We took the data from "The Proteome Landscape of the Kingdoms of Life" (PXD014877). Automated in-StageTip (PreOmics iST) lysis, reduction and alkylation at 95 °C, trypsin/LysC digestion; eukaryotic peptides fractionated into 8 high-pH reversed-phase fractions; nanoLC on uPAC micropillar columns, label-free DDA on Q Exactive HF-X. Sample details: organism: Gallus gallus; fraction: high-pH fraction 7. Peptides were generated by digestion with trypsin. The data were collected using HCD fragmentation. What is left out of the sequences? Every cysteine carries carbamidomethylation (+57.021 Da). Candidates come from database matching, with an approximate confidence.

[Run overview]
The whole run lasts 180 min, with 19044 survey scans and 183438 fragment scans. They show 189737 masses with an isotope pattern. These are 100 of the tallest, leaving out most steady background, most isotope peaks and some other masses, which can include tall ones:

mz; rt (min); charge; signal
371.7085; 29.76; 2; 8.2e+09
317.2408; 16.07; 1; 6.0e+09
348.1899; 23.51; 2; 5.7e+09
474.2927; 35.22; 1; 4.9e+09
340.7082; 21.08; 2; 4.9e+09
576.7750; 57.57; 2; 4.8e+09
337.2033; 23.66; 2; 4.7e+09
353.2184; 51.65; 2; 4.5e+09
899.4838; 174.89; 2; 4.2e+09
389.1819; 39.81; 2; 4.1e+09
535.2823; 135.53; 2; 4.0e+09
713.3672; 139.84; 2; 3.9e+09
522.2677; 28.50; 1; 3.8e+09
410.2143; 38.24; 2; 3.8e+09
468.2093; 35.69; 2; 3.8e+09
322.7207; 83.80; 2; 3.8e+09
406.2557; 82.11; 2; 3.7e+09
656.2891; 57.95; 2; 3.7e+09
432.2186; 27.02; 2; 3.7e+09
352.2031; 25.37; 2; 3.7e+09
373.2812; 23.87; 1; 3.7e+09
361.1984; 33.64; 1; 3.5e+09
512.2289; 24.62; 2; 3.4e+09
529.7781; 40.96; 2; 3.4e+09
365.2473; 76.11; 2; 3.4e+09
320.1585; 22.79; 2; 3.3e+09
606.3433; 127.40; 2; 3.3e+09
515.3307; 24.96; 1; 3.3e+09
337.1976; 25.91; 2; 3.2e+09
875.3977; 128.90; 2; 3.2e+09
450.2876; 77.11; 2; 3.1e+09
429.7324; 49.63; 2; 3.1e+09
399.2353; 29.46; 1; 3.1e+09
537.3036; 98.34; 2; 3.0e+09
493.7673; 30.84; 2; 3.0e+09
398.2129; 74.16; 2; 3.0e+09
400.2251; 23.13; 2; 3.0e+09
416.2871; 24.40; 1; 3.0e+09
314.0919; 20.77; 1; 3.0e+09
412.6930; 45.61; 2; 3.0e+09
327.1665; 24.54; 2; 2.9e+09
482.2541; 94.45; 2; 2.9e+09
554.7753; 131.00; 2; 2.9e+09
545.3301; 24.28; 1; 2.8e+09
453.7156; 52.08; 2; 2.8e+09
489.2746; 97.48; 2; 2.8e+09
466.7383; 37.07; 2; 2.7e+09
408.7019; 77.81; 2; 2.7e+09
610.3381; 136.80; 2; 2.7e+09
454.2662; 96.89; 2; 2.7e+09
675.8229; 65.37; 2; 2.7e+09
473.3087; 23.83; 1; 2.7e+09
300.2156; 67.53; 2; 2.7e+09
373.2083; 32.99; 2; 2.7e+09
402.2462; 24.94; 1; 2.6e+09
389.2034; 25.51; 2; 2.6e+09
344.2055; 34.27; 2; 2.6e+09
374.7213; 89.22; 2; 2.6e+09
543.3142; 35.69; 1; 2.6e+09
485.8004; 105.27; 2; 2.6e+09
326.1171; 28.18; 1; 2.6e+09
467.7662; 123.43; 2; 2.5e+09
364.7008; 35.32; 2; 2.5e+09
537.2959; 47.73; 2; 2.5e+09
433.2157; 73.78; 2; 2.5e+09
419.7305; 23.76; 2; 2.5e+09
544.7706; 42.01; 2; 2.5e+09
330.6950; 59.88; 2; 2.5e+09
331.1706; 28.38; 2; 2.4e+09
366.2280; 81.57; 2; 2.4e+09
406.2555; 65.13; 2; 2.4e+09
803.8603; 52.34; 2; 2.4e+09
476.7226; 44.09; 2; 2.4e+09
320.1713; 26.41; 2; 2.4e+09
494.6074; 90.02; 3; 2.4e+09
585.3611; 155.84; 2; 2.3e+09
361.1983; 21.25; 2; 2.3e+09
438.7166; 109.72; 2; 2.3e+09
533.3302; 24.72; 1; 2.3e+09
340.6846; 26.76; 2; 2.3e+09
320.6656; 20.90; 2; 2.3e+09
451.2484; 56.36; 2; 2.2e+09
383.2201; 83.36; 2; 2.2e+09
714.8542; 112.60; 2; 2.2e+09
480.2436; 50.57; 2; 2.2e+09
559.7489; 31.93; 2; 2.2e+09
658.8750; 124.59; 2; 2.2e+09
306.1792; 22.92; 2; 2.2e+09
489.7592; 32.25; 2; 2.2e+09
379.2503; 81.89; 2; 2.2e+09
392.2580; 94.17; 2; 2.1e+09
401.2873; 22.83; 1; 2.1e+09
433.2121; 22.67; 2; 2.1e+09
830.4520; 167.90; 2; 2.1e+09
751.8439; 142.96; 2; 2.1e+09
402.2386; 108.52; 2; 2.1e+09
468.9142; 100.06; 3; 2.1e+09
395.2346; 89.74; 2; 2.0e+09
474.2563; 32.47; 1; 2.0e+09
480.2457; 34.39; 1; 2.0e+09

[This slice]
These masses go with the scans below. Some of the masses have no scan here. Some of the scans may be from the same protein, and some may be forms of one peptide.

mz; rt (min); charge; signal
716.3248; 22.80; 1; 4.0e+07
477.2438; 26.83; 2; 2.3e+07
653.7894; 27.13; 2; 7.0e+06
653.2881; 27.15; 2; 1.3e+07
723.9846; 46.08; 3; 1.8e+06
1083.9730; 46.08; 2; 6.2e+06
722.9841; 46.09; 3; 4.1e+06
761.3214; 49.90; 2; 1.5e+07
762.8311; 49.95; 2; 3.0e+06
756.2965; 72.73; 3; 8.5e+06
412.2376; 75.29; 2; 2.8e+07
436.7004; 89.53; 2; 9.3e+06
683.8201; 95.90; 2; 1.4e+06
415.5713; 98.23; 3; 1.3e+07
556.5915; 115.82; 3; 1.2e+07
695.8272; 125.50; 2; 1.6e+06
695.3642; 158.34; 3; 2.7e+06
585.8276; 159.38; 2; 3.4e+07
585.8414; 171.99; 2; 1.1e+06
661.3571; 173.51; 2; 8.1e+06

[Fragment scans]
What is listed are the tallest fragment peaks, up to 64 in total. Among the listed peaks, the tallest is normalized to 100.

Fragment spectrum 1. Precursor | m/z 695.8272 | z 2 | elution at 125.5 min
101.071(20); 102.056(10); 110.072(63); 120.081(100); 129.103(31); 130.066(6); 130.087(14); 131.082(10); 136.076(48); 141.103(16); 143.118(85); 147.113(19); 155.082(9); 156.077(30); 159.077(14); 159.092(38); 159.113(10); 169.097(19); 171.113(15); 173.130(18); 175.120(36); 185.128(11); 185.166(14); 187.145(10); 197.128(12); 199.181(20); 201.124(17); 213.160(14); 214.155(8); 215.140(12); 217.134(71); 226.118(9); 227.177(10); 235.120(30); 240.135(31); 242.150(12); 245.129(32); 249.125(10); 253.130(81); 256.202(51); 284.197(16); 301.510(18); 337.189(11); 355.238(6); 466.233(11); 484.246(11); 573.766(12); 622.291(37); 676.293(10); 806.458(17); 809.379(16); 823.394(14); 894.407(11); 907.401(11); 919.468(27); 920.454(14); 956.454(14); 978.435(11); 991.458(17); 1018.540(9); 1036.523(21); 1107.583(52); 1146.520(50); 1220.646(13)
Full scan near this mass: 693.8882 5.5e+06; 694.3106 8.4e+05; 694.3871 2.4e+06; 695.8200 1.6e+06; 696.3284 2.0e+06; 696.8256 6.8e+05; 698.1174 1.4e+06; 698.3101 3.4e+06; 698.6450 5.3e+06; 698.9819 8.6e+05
Assignment: FPPAASYADFAPH [99%]
From: Alpha-L-fucosidase (FUCA1, A0A8V0YSD2)
Assignments: 156.077 y1, 253.130 y2, 907.401 y8, 978.435 y9, 1146.520 y11, 573.766 y11 2+, 622.291 y12 2+, 245.129 b2, 235.120 y2-H2O, 217.134 a2, 240.135 int PAA, 337.189 int PPAA, 110.072 immonium H, 120.081 immonium F, 136.076 immonium Y

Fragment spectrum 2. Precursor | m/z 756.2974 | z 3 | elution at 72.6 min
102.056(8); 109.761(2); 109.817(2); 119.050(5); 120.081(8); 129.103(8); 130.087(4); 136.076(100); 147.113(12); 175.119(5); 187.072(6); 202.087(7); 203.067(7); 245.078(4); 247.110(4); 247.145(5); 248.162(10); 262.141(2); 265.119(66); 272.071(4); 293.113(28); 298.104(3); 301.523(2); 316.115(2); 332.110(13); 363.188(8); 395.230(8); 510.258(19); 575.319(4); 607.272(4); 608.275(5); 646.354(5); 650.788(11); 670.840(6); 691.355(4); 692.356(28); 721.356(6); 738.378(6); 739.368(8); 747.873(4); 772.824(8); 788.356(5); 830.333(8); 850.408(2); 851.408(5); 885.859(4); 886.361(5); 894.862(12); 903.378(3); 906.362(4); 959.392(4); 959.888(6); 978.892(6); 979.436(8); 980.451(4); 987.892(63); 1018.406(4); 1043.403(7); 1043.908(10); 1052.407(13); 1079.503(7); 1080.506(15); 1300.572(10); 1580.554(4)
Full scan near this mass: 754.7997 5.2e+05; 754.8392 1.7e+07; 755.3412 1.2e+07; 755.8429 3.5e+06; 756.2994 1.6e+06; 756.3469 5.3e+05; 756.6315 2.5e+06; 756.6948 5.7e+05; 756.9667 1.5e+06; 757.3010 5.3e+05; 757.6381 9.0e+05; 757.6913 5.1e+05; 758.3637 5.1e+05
Assignment: YEGEEDEDGPKDDYDDFTK [99%]
From: Zinc finger CCCH-type containing 4 (ZC3H4, A0A8V0XUM3)
Assignments: 147.113 y1, 248.162 y2, 395.230 y3, 510.258 y4, 788.356 y6, 903.378 y7, 1018.406 y8, 1300.572 y11, 650.788 y11 2+, 772.824 y13 2+, 830.333 y14 2+, 894.862 y15 2+, 959.392 y16 2+, 987.892 y17 2+, 1052.407 y18 2+, 293.113 b2, 129.103 y1-H2O, 130.087 y1-NH3, 607.272 y5-H2O, 886.361 y7-NH3, 885.859 y15-H2O 2+, 978.892 y17-H2O 2+, 1043.403 y18-H2O 2+, 1043.908 y18-NH3 2+, 265.119 a2, 187.072 int EG, 245.078 int ED, 298.104 int EGE-H2O, 316.115 int EGE, 102.056 immonium E, 120.081 immonium F, 136.076 immonium Y, 959.888 y16 2+ M+1

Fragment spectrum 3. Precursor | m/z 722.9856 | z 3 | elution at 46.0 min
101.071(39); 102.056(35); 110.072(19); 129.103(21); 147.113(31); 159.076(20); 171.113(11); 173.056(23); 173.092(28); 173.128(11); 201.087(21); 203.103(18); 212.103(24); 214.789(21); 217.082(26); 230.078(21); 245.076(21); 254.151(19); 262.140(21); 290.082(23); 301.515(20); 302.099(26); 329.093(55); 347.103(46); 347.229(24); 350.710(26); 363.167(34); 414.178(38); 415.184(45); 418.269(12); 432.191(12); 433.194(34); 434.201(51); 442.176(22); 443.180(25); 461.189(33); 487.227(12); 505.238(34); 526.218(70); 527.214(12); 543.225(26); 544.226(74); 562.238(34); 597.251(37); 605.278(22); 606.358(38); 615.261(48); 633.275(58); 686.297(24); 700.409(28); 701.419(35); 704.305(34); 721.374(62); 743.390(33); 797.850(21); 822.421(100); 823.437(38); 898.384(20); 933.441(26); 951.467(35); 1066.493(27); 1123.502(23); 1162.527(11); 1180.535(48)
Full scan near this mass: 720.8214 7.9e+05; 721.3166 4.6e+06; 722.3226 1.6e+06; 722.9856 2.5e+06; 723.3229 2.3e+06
Assignment: GTAGNSGGAEGGAGGDETDSTASLK [90%]
From: Zinc finger CCCH-type containing 4 (ZC3H4, A0A8V0XUM3)
Assignments: 147.113 y1, 347.229 y3, 418.269 y4, 721.374 y7, 822.421 y8, 951.467 y9, 1066.493 y10, 1123.502 y11, 1180.535 y12, 159.076 b2, 129.103 y1-H2O, 1162.527 y12-H2O, 212.103 b3-H2O, 230.078 int GGD, 302.099 int GDE, 102.056 immonium E

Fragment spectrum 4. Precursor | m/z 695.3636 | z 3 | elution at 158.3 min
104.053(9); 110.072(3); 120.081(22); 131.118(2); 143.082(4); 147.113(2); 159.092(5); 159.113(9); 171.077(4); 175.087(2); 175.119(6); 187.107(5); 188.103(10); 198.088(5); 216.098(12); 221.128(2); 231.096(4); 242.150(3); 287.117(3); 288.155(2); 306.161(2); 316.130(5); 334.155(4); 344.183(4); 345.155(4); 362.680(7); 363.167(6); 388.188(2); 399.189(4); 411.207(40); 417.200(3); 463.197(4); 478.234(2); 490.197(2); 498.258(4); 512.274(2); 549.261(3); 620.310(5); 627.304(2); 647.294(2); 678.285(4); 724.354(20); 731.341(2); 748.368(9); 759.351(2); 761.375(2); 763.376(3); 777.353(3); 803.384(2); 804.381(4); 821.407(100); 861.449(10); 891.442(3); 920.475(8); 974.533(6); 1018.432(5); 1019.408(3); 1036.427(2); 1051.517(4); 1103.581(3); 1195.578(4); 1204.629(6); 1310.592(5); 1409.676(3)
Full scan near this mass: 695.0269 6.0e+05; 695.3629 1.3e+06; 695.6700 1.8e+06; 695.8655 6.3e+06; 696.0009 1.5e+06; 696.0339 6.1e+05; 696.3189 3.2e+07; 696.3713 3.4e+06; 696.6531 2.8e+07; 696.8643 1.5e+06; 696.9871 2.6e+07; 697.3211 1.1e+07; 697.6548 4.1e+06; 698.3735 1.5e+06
Assignment: none found
Seems to contain ions of: NTFWEVDGSMVPPEWHR (3+, m/z 696.32): 175.119 y1, 216.098 b2, 363.167 b3, 498.258 y3, 627.304 y4, 678.285 b5, 724.354 y5, 777.353 b6, 821.407 y6, 920.475 y7, 1051.517 y8, 1310.592 y11

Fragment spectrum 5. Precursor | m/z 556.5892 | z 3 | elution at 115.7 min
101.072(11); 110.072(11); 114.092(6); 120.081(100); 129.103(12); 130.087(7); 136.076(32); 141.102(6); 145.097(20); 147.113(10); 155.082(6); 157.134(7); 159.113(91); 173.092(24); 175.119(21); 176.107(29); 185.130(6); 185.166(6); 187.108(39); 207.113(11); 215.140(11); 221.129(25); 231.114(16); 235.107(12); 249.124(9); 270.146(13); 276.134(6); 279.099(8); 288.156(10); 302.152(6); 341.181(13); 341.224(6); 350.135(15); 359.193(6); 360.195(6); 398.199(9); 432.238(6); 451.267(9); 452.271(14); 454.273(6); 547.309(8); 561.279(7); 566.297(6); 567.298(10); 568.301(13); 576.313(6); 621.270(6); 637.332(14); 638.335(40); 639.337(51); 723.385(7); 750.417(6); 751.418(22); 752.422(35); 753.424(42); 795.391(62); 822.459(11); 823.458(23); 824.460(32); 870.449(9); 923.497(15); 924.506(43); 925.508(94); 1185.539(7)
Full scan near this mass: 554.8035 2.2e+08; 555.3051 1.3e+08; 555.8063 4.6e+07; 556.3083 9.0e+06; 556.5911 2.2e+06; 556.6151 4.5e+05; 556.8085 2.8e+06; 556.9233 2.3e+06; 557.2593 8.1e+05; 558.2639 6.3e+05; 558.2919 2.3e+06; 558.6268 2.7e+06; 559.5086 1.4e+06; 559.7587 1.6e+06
Assignment: FTAYDFQPHEWAR [80%]
From: Alpha-L-fucosidase (FUCA1, A0A8V0YSD2), if the peptide is right
Assignments: 175.119 y1, 432.238 y3, 561.279 y4, 795.391 y6, 398.199 y6 2+, 1185.539 y9, 249.124 b2, 231.114 b2-H2O, 302.152 b3-H2O, 221.129 a2, 350.135 int AYD, 101.072 immonium Q, 110.072 immonium H, 120.081 immonium F, 136.076 immonium Y

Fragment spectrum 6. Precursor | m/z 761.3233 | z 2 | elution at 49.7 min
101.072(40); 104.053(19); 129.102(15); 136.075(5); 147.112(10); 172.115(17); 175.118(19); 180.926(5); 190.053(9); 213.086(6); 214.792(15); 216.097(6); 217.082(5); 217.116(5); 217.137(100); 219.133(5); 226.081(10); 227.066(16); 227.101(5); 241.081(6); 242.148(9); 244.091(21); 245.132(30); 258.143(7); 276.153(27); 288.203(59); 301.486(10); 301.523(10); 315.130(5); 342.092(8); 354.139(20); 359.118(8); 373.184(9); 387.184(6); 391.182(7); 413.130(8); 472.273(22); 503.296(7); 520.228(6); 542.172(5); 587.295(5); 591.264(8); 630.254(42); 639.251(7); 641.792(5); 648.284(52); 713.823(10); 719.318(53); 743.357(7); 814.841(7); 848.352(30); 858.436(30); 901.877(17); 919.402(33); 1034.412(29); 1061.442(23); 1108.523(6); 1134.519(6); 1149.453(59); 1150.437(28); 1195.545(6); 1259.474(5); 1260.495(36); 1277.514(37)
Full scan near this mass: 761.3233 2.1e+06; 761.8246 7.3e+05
Assignment: MLQDDAEAGAEDEK [99%]
From: Zinc finger CCCH-type containing 4 (ZC3H4, A0A8V0XUM3)
Assignments: 147.112 y1, 276.153 y2, 391.182 y3, 520.228 y4, 591.264 y5, 648.284 y6, 719.318 y7, 848.352 y8, 919.402 y9, 1034.412 y10, 1149.453 y11, 1277.514 y12, 639.251 y12 2+, 245.132 b2, 373.184 b3, 129.102 y1-H2O, 258.143 y2-H2O, 1260.495 y12-NH3, 630.254 y12-H2O 2+, 217.137 a2, 216.097 int QD-CO, 242.148 int LQ, 244.091 int QD, 359.118 int QDD, 101.072 immonium Q, 104.053 immonium M

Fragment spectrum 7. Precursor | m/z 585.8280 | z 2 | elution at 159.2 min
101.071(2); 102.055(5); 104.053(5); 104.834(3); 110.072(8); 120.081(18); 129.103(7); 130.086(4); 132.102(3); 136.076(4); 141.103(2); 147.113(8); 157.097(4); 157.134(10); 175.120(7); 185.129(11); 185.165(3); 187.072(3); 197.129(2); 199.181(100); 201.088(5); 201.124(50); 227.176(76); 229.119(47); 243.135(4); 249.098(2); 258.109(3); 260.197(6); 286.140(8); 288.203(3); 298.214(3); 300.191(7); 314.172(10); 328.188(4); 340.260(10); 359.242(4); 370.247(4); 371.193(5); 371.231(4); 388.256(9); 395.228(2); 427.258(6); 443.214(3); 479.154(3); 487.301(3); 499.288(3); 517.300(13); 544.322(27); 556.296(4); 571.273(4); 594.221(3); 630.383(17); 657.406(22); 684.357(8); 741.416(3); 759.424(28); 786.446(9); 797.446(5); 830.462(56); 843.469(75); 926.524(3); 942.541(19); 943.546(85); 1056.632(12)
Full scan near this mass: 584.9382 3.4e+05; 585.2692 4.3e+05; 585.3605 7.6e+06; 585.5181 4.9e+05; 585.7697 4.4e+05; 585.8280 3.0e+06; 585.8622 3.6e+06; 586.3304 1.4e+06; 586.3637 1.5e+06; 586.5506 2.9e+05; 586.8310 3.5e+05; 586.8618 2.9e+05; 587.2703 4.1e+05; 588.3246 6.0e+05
Assignment: DLVGELGQALR [99%]
From: Alpha-L-fucosidase (FUCA1, A0A8V0YSD2)
Assignments: 175.120 y1, 288.203 y2, 359.242 y3, 487.301 y4, 544.322 y5, 657.406 y6, 786.446 y7, 843.469 y8, 942.541 y9, 229.119 b2, 328.188 b3, 684.357 b7, 201.124 a2, 300.191 a3, 286.140 int VGE, 101.071 immonium Q, 102.055 immonium E
Probably mixed in: ILLAELEQLK (2+, m/z 585.36): 147.113 y1, 227.176 b2, 260.197 y2, 340.260 b3, 388.256 y3, 517.300 y4, 630.383 y5, 759.424 y6, 830.462 y7, 943.546 y8, 1056.632 y9

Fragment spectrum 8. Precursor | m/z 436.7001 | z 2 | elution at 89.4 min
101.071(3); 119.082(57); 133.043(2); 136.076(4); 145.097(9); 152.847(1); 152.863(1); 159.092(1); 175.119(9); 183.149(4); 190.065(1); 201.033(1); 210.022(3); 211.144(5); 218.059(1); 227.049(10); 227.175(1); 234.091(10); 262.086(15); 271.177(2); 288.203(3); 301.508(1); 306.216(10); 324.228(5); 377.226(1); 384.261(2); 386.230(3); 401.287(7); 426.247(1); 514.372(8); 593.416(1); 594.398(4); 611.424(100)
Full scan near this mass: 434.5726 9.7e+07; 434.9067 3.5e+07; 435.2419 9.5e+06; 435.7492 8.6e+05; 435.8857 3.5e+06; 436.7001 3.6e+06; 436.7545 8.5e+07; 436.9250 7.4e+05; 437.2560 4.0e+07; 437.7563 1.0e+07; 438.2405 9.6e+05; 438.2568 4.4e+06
Assignment: unknown

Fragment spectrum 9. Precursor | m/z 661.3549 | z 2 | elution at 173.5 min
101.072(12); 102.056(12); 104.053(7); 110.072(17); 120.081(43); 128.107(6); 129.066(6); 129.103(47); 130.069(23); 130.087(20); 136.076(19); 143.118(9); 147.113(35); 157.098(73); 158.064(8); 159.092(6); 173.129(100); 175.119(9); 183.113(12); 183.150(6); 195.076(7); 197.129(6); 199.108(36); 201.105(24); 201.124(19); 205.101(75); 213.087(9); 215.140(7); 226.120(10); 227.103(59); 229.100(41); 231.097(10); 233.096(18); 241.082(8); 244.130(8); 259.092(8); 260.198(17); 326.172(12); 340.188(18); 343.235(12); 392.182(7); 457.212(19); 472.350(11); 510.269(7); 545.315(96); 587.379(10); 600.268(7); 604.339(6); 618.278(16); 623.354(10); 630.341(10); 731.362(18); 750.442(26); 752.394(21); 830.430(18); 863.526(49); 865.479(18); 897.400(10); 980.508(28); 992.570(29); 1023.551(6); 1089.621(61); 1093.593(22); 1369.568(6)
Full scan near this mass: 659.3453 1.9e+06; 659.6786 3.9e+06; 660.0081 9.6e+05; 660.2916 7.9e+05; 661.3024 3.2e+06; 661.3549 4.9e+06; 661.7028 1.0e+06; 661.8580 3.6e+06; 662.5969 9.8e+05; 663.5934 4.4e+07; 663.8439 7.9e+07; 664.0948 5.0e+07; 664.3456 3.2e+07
Assignment: TMPELYDLVLK [99%]
From: a variant or close relative of Alpha-L-fucosidase (FUCA1, A0A8V0YSD2)
Assignments: 147.113 y1, 260.198 y2, 472.350 y4, 587.379 y5, 750.442 y6, 863.526 y7, 992.570 y8, 1089.621 y9, 545.315 y9 2+, 233.096 b2, 129.103 y1-H2O, 130.087 y1-NH3, 205.101 a2, 340.188 int PEL, 392.182 int LYD, 618.278 int PELYD, 731.362 int PELYDL, 102.056 immonium E, 104.053 immonium M, 136.076 immonium Y

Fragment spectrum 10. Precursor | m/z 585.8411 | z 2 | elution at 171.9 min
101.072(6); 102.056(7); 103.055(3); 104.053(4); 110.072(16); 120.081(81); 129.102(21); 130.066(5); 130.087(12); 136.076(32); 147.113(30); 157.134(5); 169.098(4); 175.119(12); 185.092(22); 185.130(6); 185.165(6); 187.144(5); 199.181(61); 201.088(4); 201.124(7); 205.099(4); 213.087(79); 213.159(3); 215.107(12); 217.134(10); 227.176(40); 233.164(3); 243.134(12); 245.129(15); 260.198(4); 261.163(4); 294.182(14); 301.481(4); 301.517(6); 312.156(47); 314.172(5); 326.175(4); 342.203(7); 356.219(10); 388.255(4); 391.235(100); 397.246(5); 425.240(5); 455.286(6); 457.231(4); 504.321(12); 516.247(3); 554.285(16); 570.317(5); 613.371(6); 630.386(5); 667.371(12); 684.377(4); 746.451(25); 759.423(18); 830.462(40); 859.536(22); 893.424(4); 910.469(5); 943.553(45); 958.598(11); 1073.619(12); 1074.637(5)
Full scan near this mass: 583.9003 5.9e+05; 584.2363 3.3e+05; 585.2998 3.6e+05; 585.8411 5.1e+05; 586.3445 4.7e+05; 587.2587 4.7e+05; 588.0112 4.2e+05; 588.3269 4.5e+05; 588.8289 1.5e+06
Assignment: PDVIEIIPFK [99%]
From: DLG associated protein 5 (DLGAP5, A0A8V0Z0R6)
Assignments: 147.113 y1, 294.182 y2, 391.235 y3, 504.321 y4, 746.451 y6, 859.536 y7, 958.598 y8, 1073.619 y9, 213.087 b2, 312.156 b3, 425.240 b4, 554.285 b5, 667.371 b6, 129.102 y1-H2O, 130.087 y1-NH3, 185.092 a2, 397.246 a4, 185.165 int VI-CO, 199.181 int II-CO, 213.159 int VI, 217.134 int PF-CO, 227.176 int II, 243.134 int IE, 245.129 int PF, 342.203 int VIE, 356.219 int IEI, 455.286 int VIEI, 457.231 int DVIE, 102.056 immonium E, 120.081 immonium F

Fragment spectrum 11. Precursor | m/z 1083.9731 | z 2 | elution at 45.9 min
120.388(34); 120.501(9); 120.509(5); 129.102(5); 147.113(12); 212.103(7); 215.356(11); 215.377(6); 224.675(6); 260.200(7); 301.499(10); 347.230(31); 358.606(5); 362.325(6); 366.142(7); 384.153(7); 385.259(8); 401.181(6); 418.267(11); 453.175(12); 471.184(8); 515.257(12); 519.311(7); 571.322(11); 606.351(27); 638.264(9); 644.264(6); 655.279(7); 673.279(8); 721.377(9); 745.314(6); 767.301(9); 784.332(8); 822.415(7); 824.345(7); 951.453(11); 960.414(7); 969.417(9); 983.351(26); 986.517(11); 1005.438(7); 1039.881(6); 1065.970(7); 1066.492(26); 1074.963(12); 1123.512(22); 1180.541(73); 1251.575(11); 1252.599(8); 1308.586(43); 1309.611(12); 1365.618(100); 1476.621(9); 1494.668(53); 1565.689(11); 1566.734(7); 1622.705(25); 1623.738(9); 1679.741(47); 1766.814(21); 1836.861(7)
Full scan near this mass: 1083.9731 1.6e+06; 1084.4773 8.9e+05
The same neutral mass as scan 3, in a different charge state and at about the same time. Shared peaks include scan 3's y3, y4, y7, y8, y9, y10, y11 and y12.
Assignment: GTAGNSGGAEGGAGGDETDSTASLK [99%]
From: Zinc finger CCCH-type containing 4 (ZC3H4, A0A8V0XUM3)
Assignments: 147.113 y1, 260.200 y2, 347.230 y3, 418.267 y4, 519.311 y5, 606.351 y6, 721.377 y7, 822.415 y8, 951.453 y9, 1066.492 y10, 1123.512 y11, 1180.541 y12, 1251.575 y13, 1308.586 y14, 1365.618 y15, 1494.668 y16, 1565.689 y17, 1622.705 y18, 1679.741 y19, 969.417 y22 2+, 401.181 b5, 673.279 b9, 129.102 y1-H2O, 1476.621 y16-H2O, 960.414 y22-H2O 2+, 212.103 b3-H2O, 384.153 b5-NH3, 471.184 b6-NH3, 655.279 b9-H2O, 784.332 b10-H2O, 1074.963 precursor-H2O 2+

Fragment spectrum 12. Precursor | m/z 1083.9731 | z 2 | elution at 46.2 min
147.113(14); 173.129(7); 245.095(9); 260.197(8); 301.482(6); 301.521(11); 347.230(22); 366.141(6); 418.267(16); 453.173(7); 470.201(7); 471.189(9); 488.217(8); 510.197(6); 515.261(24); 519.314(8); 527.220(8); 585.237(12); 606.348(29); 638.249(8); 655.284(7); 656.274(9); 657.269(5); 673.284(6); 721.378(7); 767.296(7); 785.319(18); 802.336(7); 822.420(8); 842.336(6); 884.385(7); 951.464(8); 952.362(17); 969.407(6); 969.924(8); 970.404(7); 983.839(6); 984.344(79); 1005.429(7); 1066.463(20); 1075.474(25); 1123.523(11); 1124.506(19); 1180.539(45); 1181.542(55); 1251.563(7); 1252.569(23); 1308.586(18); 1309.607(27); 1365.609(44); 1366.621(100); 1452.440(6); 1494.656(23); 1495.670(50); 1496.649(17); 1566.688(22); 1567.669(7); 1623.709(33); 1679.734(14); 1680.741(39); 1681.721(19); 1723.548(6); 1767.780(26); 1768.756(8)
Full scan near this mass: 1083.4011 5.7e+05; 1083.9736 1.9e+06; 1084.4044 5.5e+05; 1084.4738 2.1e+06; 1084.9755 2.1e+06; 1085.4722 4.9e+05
The same precursor as scan 11 and at about the same time. Shared peaks include that scan's y11, y12, y13, y14, y15, y16, y19 and y22 2+.
Assignment: GTAGNSGGAEGGAGGDETDSTASLK [99%]
From: Zinc finger CCCH-type containing 4 (ZC3H4, A0A8V0XUM3)
Assignments: 147.113 y1, 260.197 y2, 347.230 y3, 418.267 y4, 519.314 y5, 606.348 y6, 721.378 y7, 822.420 y8, 951.464 y9, 1123.523 y11, 1180.539 y12, 1251.563 y13, 1308.586 y14, 1365.609 y15, 1494.656 y16, 1679.734 y19, 969.407 y22 2+, 488.217 b6, 673.284 b9, 802.336 b10, 470.201 b6-H2O, 471.189 b6-NH3, 527.220 b7-H2O, 585.237 b8-NH3, 655.284 b9-H2O, 656.274 b9-NH3, 785.319 b10-NH3, 842.336 b11-NH3, 970.404 b13-NH3, 1075.474 precursor-NH3 2+, 1181.542 y12 M+1

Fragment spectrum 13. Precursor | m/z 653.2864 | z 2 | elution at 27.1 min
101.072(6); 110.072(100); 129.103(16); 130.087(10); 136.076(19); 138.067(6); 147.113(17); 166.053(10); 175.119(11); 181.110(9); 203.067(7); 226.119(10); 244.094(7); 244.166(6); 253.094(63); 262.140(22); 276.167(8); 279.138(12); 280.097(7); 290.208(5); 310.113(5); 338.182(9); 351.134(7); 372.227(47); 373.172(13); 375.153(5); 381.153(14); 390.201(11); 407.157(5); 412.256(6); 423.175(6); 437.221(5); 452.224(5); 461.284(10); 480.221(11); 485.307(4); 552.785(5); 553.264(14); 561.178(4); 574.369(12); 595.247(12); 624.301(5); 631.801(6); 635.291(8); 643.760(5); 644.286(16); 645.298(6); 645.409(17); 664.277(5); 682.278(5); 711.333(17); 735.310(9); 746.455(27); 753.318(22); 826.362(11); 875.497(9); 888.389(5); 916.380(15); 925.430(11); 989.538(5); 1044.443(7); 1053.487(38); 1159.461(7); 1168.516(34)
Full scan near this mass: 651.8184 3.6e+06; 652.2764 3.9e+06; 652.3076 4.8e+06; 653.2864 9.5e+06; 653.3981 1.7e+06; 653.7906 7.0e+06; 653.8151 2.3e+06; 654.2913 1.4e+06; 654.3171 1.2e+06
Assignment: HDGAVDSAYQDK [99%]
From: DLG associated protein 5 (DLGAP5, A0A8V0Z0R6)
Assignments: 147.113 y1, 262.140 y2, 390.201 y3, 553.264 y4, 624.301 y5, 711.333 y6, 826.362 y7, 925.430 y8, 1053.487 y10, 1168.516 y11, 253.094 b2, 310.113 b3, 381.153 b4, 480.221 b5, 595.247 b6, 682.278 b7, 753.318 b8, 916.380 b9, 1044.443 b10, 1159.461 b11, 129.103 y1-H2O, 130.087 y1-NH3, 373.172 y3-NH3, 735.310 b8-H2O, 452.224 a5, 888.389 a9, 644.286 precursor-H2O 2+, 203.067 int DS, 244.094 int QD, 407.157 int YQD, 101.072 immonium Q, 110.072 immonium H, 136.076 immonium Y

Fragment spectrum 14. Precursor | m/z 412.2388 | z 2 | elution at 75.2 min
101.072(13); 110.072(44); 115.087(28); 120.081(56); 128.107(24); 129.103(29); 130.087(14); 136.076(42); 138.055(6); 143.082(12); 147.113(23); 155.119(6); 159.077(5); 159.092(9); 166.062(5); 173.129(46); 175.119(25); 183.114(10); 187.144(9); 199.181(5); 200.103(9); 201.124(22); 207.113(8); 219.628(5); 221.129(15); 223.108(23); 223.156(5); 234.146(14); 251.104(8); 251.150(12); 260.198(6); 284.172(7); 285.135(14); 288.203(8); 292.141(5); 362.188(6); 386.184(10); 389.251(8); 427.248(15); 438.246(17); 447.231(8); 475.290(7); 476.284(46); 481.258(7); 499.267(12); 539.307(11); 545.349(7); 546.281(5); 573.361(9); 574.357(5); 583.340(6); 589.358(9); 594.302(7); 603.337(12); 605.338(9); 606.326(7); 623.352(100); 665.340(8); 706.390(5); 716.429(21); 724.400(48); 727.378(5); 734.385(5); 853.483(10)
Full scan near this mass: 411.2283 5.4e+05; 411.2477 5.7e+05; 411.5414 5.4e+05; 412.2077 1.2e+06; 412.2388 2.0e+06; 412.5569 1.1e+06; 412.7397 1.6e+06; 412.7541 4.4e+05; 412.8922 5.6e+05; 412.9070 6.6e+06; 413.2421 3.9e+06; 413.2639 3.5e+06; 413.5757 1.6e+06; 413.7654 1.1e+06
Assignment: unknown

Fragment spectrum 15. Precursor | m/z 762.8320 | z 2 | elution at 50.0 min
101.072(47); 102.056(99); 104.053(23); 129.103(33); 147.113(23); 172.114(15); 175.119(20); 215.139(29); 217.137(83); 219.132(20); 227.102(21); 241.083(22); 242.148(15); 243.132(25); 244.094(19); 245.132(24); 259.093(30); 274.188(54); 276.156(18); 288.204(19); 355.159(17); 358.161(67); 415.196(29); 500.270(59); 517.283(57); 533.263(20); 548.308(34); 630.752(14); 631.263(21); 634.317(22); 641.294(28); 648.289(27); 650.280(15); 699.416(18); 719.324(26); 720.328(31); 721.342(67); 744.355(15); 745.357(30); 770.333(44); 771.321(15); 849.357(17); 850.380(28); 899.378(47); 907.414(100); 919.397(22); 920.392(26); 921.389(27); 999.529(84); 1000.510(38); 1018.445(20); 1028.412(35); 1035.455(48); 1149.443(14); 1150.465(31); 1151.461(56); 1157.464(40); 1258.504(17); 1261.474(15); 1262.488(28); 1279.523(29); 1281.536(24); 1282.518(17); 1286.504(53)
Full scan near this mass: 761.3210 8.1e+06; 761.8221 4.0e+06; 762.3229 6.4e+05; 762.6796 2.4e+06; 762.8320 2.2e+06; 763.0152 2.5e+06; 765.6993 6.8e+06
Assignment: IEDMQGESGSTDVR via the M+1 peak [90%]
Assignments: 175.119 y1, 274.188 y2, 634.317 y6, 721.342 y7, 850.380 y8, 907.414 y9, 1035.455 y10, 1281.536 y12, 243.132 b2, 358.161 b3, 1018.445 y10-NH3, 215.139 a2, 101.072 immonium Q, 102.056 immonium E, 104.053 immonium M

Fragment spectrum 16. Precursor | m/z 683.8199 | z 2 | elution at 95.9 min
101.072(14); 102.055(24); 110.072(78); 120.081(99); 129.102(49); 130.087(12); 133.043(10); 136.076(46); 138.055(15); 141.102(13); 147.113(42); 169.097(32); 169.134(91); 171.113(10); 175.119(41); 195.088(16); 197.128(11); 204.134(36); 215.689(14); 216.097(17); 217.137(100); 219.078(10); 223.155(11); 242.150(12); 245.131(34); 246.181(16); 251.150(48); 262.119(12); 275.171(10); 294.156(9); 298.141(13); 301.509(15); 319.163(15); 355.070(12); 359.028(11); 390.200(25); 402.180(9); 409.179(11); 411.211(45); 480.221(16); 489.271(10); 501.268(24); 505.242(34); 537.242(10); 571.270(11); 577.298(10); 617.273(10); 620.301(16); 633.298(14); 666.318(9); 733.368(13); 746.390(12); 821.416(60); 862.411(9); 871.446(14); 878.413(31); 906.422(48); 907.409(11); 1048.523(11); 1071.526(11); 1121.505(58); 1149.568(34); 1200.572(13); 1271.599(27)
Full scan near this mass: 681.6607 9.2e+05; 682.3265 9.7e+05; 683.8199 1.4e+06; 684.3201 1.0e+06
Assignment: LMSQCLQWDGK via the M+1 peak [99%]
From: DLG associated protein 5 (DLGAP5, A0A8V0Z0R6)
Assignments: 147.113 y1, 204.134 y2, 319.163 y3, 505.242 y4, 633.298 y5, 746.390 y6, 906.422 y7, 1121.505 y9, 245.131 b2, 129.102 y1-H2O, 130.087 y1-NH3, 217.137 a2, 402.180 int QCL, 101.072 immonium Q, 133.043 immonium C(cam)

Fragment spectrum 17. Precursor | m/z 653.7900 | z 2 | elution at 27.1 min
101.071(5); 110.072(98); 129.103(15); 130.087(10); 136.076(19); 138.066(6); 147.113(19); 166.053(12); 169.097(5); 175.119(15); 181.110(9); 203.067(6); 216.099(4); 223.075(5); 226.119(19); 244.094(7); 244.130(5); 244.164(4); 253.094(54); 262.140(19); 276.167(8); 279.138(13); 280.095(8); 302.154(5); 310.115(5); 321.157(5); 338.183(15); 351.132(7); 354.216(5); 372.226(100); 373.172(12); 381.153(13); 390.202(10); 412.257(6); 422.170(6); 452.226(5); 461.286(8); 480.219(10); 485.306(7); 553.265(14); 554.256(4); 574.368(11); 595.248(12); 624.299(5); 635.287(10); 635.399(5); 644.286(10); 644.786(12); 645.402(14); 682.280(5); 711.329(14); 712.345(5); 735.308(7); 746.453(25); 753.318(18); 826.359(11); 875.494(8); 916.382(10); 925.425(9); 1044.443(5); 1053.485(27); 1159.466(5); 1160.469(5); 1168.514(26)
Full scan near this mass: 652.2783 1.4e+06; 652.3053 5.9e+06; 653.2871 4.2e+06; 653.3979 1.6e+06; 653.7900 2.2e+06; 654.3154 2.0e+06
Assignment: HDGAVDSAYQDK via the M+1 peak [99%]
From: DLG associated protein 5 (DLGAP5, A0A8V0Z0R6)
Assignments: 147.113 y1, 262.140 y2, 390.202 y3, 553.265 y4, 624.299 y5, 711.329 y6, 826.359 y7, 925.425 y8, 1053.485 y10, 1168.514 y11, 253.094 b2, 310.115 b3, 381.153 b4, 480.219 b5, 595.248 b6, 682.280 b7, 753.318 b8, 916.382 b9, 1044.443 b10, 1159.466 b11, 129.103 y1-H2O, 130.087 y1-NH3, 244.130 y2-H2O, 373.172 y3-NH3, 735.308 b8-H2O, 452.226 a5, 644.286 precursor-H2O 2+, 203.067 int DS, 216.099 int QD-CO, 244.094 int QD, 101.071 immonium Q, 110.072 immonium H, 136.076 immonium Y, 644.786 precursor-H2O 2+ M+1, 1160.469 b11 M+1

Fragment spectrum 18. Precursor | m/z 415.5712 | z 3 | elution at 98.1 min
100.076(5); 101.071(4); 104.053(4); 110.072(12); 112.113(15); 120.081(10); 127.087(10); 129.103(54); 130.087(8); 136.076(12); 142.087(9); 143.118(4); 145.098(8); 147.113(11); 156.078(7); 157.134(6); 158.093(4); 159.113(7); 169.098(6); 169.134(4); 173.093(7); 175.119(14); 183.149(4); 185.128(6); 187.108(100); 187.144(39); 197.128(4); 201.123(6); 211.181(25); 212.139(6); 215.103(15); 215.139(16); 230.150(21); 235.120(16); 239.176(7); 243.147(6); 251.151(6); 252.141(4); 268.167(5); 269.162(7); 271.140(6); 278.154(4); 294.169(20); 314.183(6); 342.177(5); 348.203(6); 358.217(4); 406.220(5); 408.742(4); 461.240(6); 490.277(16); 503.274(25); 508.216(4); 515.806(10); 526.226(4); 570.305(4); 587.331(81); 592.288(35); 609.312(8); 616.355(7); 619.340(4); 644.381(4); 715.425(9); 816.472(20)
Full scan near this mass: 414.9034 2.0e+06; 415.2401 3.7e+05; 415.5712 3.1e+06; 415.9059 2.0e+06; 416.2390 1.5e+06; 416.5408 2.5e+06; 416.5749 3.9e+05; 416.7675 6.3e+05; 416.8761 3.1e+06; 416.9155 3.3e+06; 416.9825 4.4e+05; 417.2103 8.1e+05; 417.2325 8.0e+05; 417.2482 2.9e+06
Assignment: DVTLTKPPFAR [99%]
From: Zinc finger CCCH-type containing 4 (ZC3H4, A0A8V0XUM3)
Assignments: 175.119 y1, 490.277 y4, 587.331 y5, 294.169 y5 2+, 715.425 y6, 358.217 y6 2+, 816.472 y7, 408.742 y7 2+, 515.806 y9 2+, 215.103 b2, 158.093 y1-NH3, 570.305 y5-NH3, 187.108 a2, 120.081 immonium F

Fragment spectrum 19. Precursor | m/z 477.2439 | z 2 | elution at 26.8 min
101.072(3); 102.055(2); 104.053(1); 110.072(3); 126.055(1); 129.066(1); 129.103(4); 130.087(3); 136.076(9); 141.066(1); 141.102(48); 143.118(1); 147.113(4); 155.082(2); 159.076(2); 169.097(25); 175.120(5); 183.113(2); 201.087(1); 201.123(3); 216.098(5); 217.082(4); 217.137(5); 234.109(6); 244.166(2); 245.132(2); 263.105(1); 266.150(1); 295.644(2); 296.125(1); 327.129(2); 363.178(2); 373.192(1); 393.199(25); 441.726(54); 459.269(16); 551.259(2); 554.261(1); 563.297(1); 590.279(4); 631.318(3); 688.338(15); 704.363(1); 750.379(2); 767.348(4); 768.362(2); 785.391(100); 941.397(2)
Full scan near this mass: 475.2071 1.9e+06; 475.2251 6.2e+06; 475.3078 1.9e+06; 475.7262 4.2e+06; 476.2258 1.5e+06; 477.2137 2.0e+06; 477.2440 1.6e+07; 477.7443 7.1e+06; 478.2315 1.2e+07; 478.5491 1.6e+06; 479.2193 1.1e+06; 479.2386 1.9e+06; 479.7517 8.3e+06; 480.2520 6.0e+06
Assignment: APPGGDGAVGR [99%]
From: Zinc finger CCCH-type containing 4 (ZC3H4, A0A8V0XUM3)
Assignments: 175.120 y1, 459.269 y5, 631.318 y7, 688.338 y8, 785.391 y9, 393.199 y9 2+, 441.726 y10 2+, 169.097 b2, 266.150 b3, 768.362 y9-NH3, 141.102 a2, 101.072 int GA-CO, 129.066 int GA, 155.082 int PG, 327.129 int PGGD

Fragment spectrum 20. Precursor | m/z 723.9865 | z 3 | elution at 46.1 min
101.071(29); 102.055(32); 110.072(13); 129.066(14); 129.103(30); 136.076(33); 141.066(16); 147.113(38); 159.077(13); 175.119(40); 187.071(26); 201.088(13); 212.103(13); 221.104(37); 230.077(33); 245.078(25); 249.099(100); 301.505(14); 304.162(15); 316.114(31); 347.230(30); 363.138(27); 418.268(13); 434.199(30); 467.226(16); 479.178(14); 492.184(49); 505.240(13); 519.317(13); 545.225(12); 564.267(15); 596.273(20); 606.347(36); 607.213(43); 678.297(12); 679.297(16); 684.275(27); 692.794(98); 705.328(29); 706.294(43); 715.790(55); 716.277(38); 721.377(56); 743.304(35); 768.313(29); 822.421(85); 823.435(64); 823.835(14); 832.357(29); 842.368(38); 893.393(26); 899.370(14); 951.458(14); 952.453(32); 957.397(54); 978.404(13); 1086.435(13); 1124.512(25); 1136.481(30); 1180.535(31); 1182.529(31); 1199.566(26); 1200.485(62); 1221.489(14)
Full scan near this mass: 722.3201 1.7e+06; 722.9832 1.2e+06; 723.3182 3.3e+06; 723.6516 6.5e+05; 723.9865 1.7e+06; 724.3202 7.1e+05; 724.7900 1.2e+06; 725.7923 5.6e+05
Assignment: GTAGNSGGAEGGAGGDETDSTASLK via the M+3 peak [90%]
From: Zinc finger CCCH-type containing 4 (ZC3H4, A0A8V0XUM3)
Assignments: 147.113 y1, 347.230 y3, 418.268 y4, 519.317 y5, 606.347 y6, 721.377 y7, 822.421 y8, 951.458 y9, 1180.535 y12, 159.077 b2, 545.225 b7, 129.103 y1-H2O, 467.226 y9-H2O 2+, 141.066 b2-H2O, 212.103 b3-H2O, 102.055 immonium E

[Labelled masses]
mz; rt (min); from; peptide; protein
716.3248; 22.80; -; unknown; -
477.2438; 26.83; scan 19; APPGGDGAVGR; ZC3H4
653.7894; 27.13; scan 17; HDGAVDSAYQDK via the M+1 peak; DLGAP5
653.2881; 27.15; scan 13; HDGAVDSAYQDK; DLGAP5
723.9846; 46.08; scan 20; GTAGNSGGAEGGAGGDETDSTASLK via the M+3 peak; ZC3H4
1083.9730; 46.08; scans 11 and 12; GTAGNSGGAEGGAGGDETDSTASLK; ZC3H4
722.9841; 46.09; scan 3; GTAGNSGGAEGGAGGDETDSTASLK; ZC3H4
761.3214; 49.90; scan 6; MLQDDAEAGAEDEK; ZC3H4
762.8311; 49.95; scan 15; IEDMQGESGSTDVR via the M+1 peak; -
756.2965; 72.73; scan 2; YEGEEDEDGPKDDYDDFTK; ZC3H4
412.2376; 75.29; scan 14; unknown; -
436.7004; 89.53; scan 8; unknown; -
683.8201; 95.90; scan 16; LMSQCLQWDGK via the M+1 peak; DLGAP5
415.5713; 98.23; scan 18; DVTLTKPPFAR; ZC3H4
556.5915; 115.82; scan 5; FTAYDFQPHEWAR (uncertain); FUCA1, if the peptide is right
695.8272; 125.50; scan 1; FPPAASYADFAPH; FUCA1
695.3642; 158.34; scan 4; unknown; -
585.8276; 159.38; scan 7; DLVGELGQALR; FUCA1
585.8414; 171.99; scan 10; PDVIEIIPFK; DLGAP5
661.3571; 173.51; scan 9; TMPELYDLVLK; a variant or close relative of FUCA1

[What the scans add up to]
- Scans 1, 7 and 9: 3 peptides of Alpha-L-fucosidase (FUCA1, A0A8V0YSD2) or of its close relatives. Scan 5 may belong here too.
- Scans 2, 3, 6, 11, 12, 18, 19 and 20: 5 peptides of Zinc finger CCCH-type containing 4 (ZC3H4, A0A8V0XUM3). These scans cover residues 62-80, 304-317, 779-789, 938-948 and 981-1005 of its 1020 residues.
- Scans 10, 13, 16 and 17: 3 peptides of DLG associated protein 5 (DLGAP5, A0A8V0Z0R6). These scans cover residues 261-270, 447-457 and 588-599 of its 833 residues.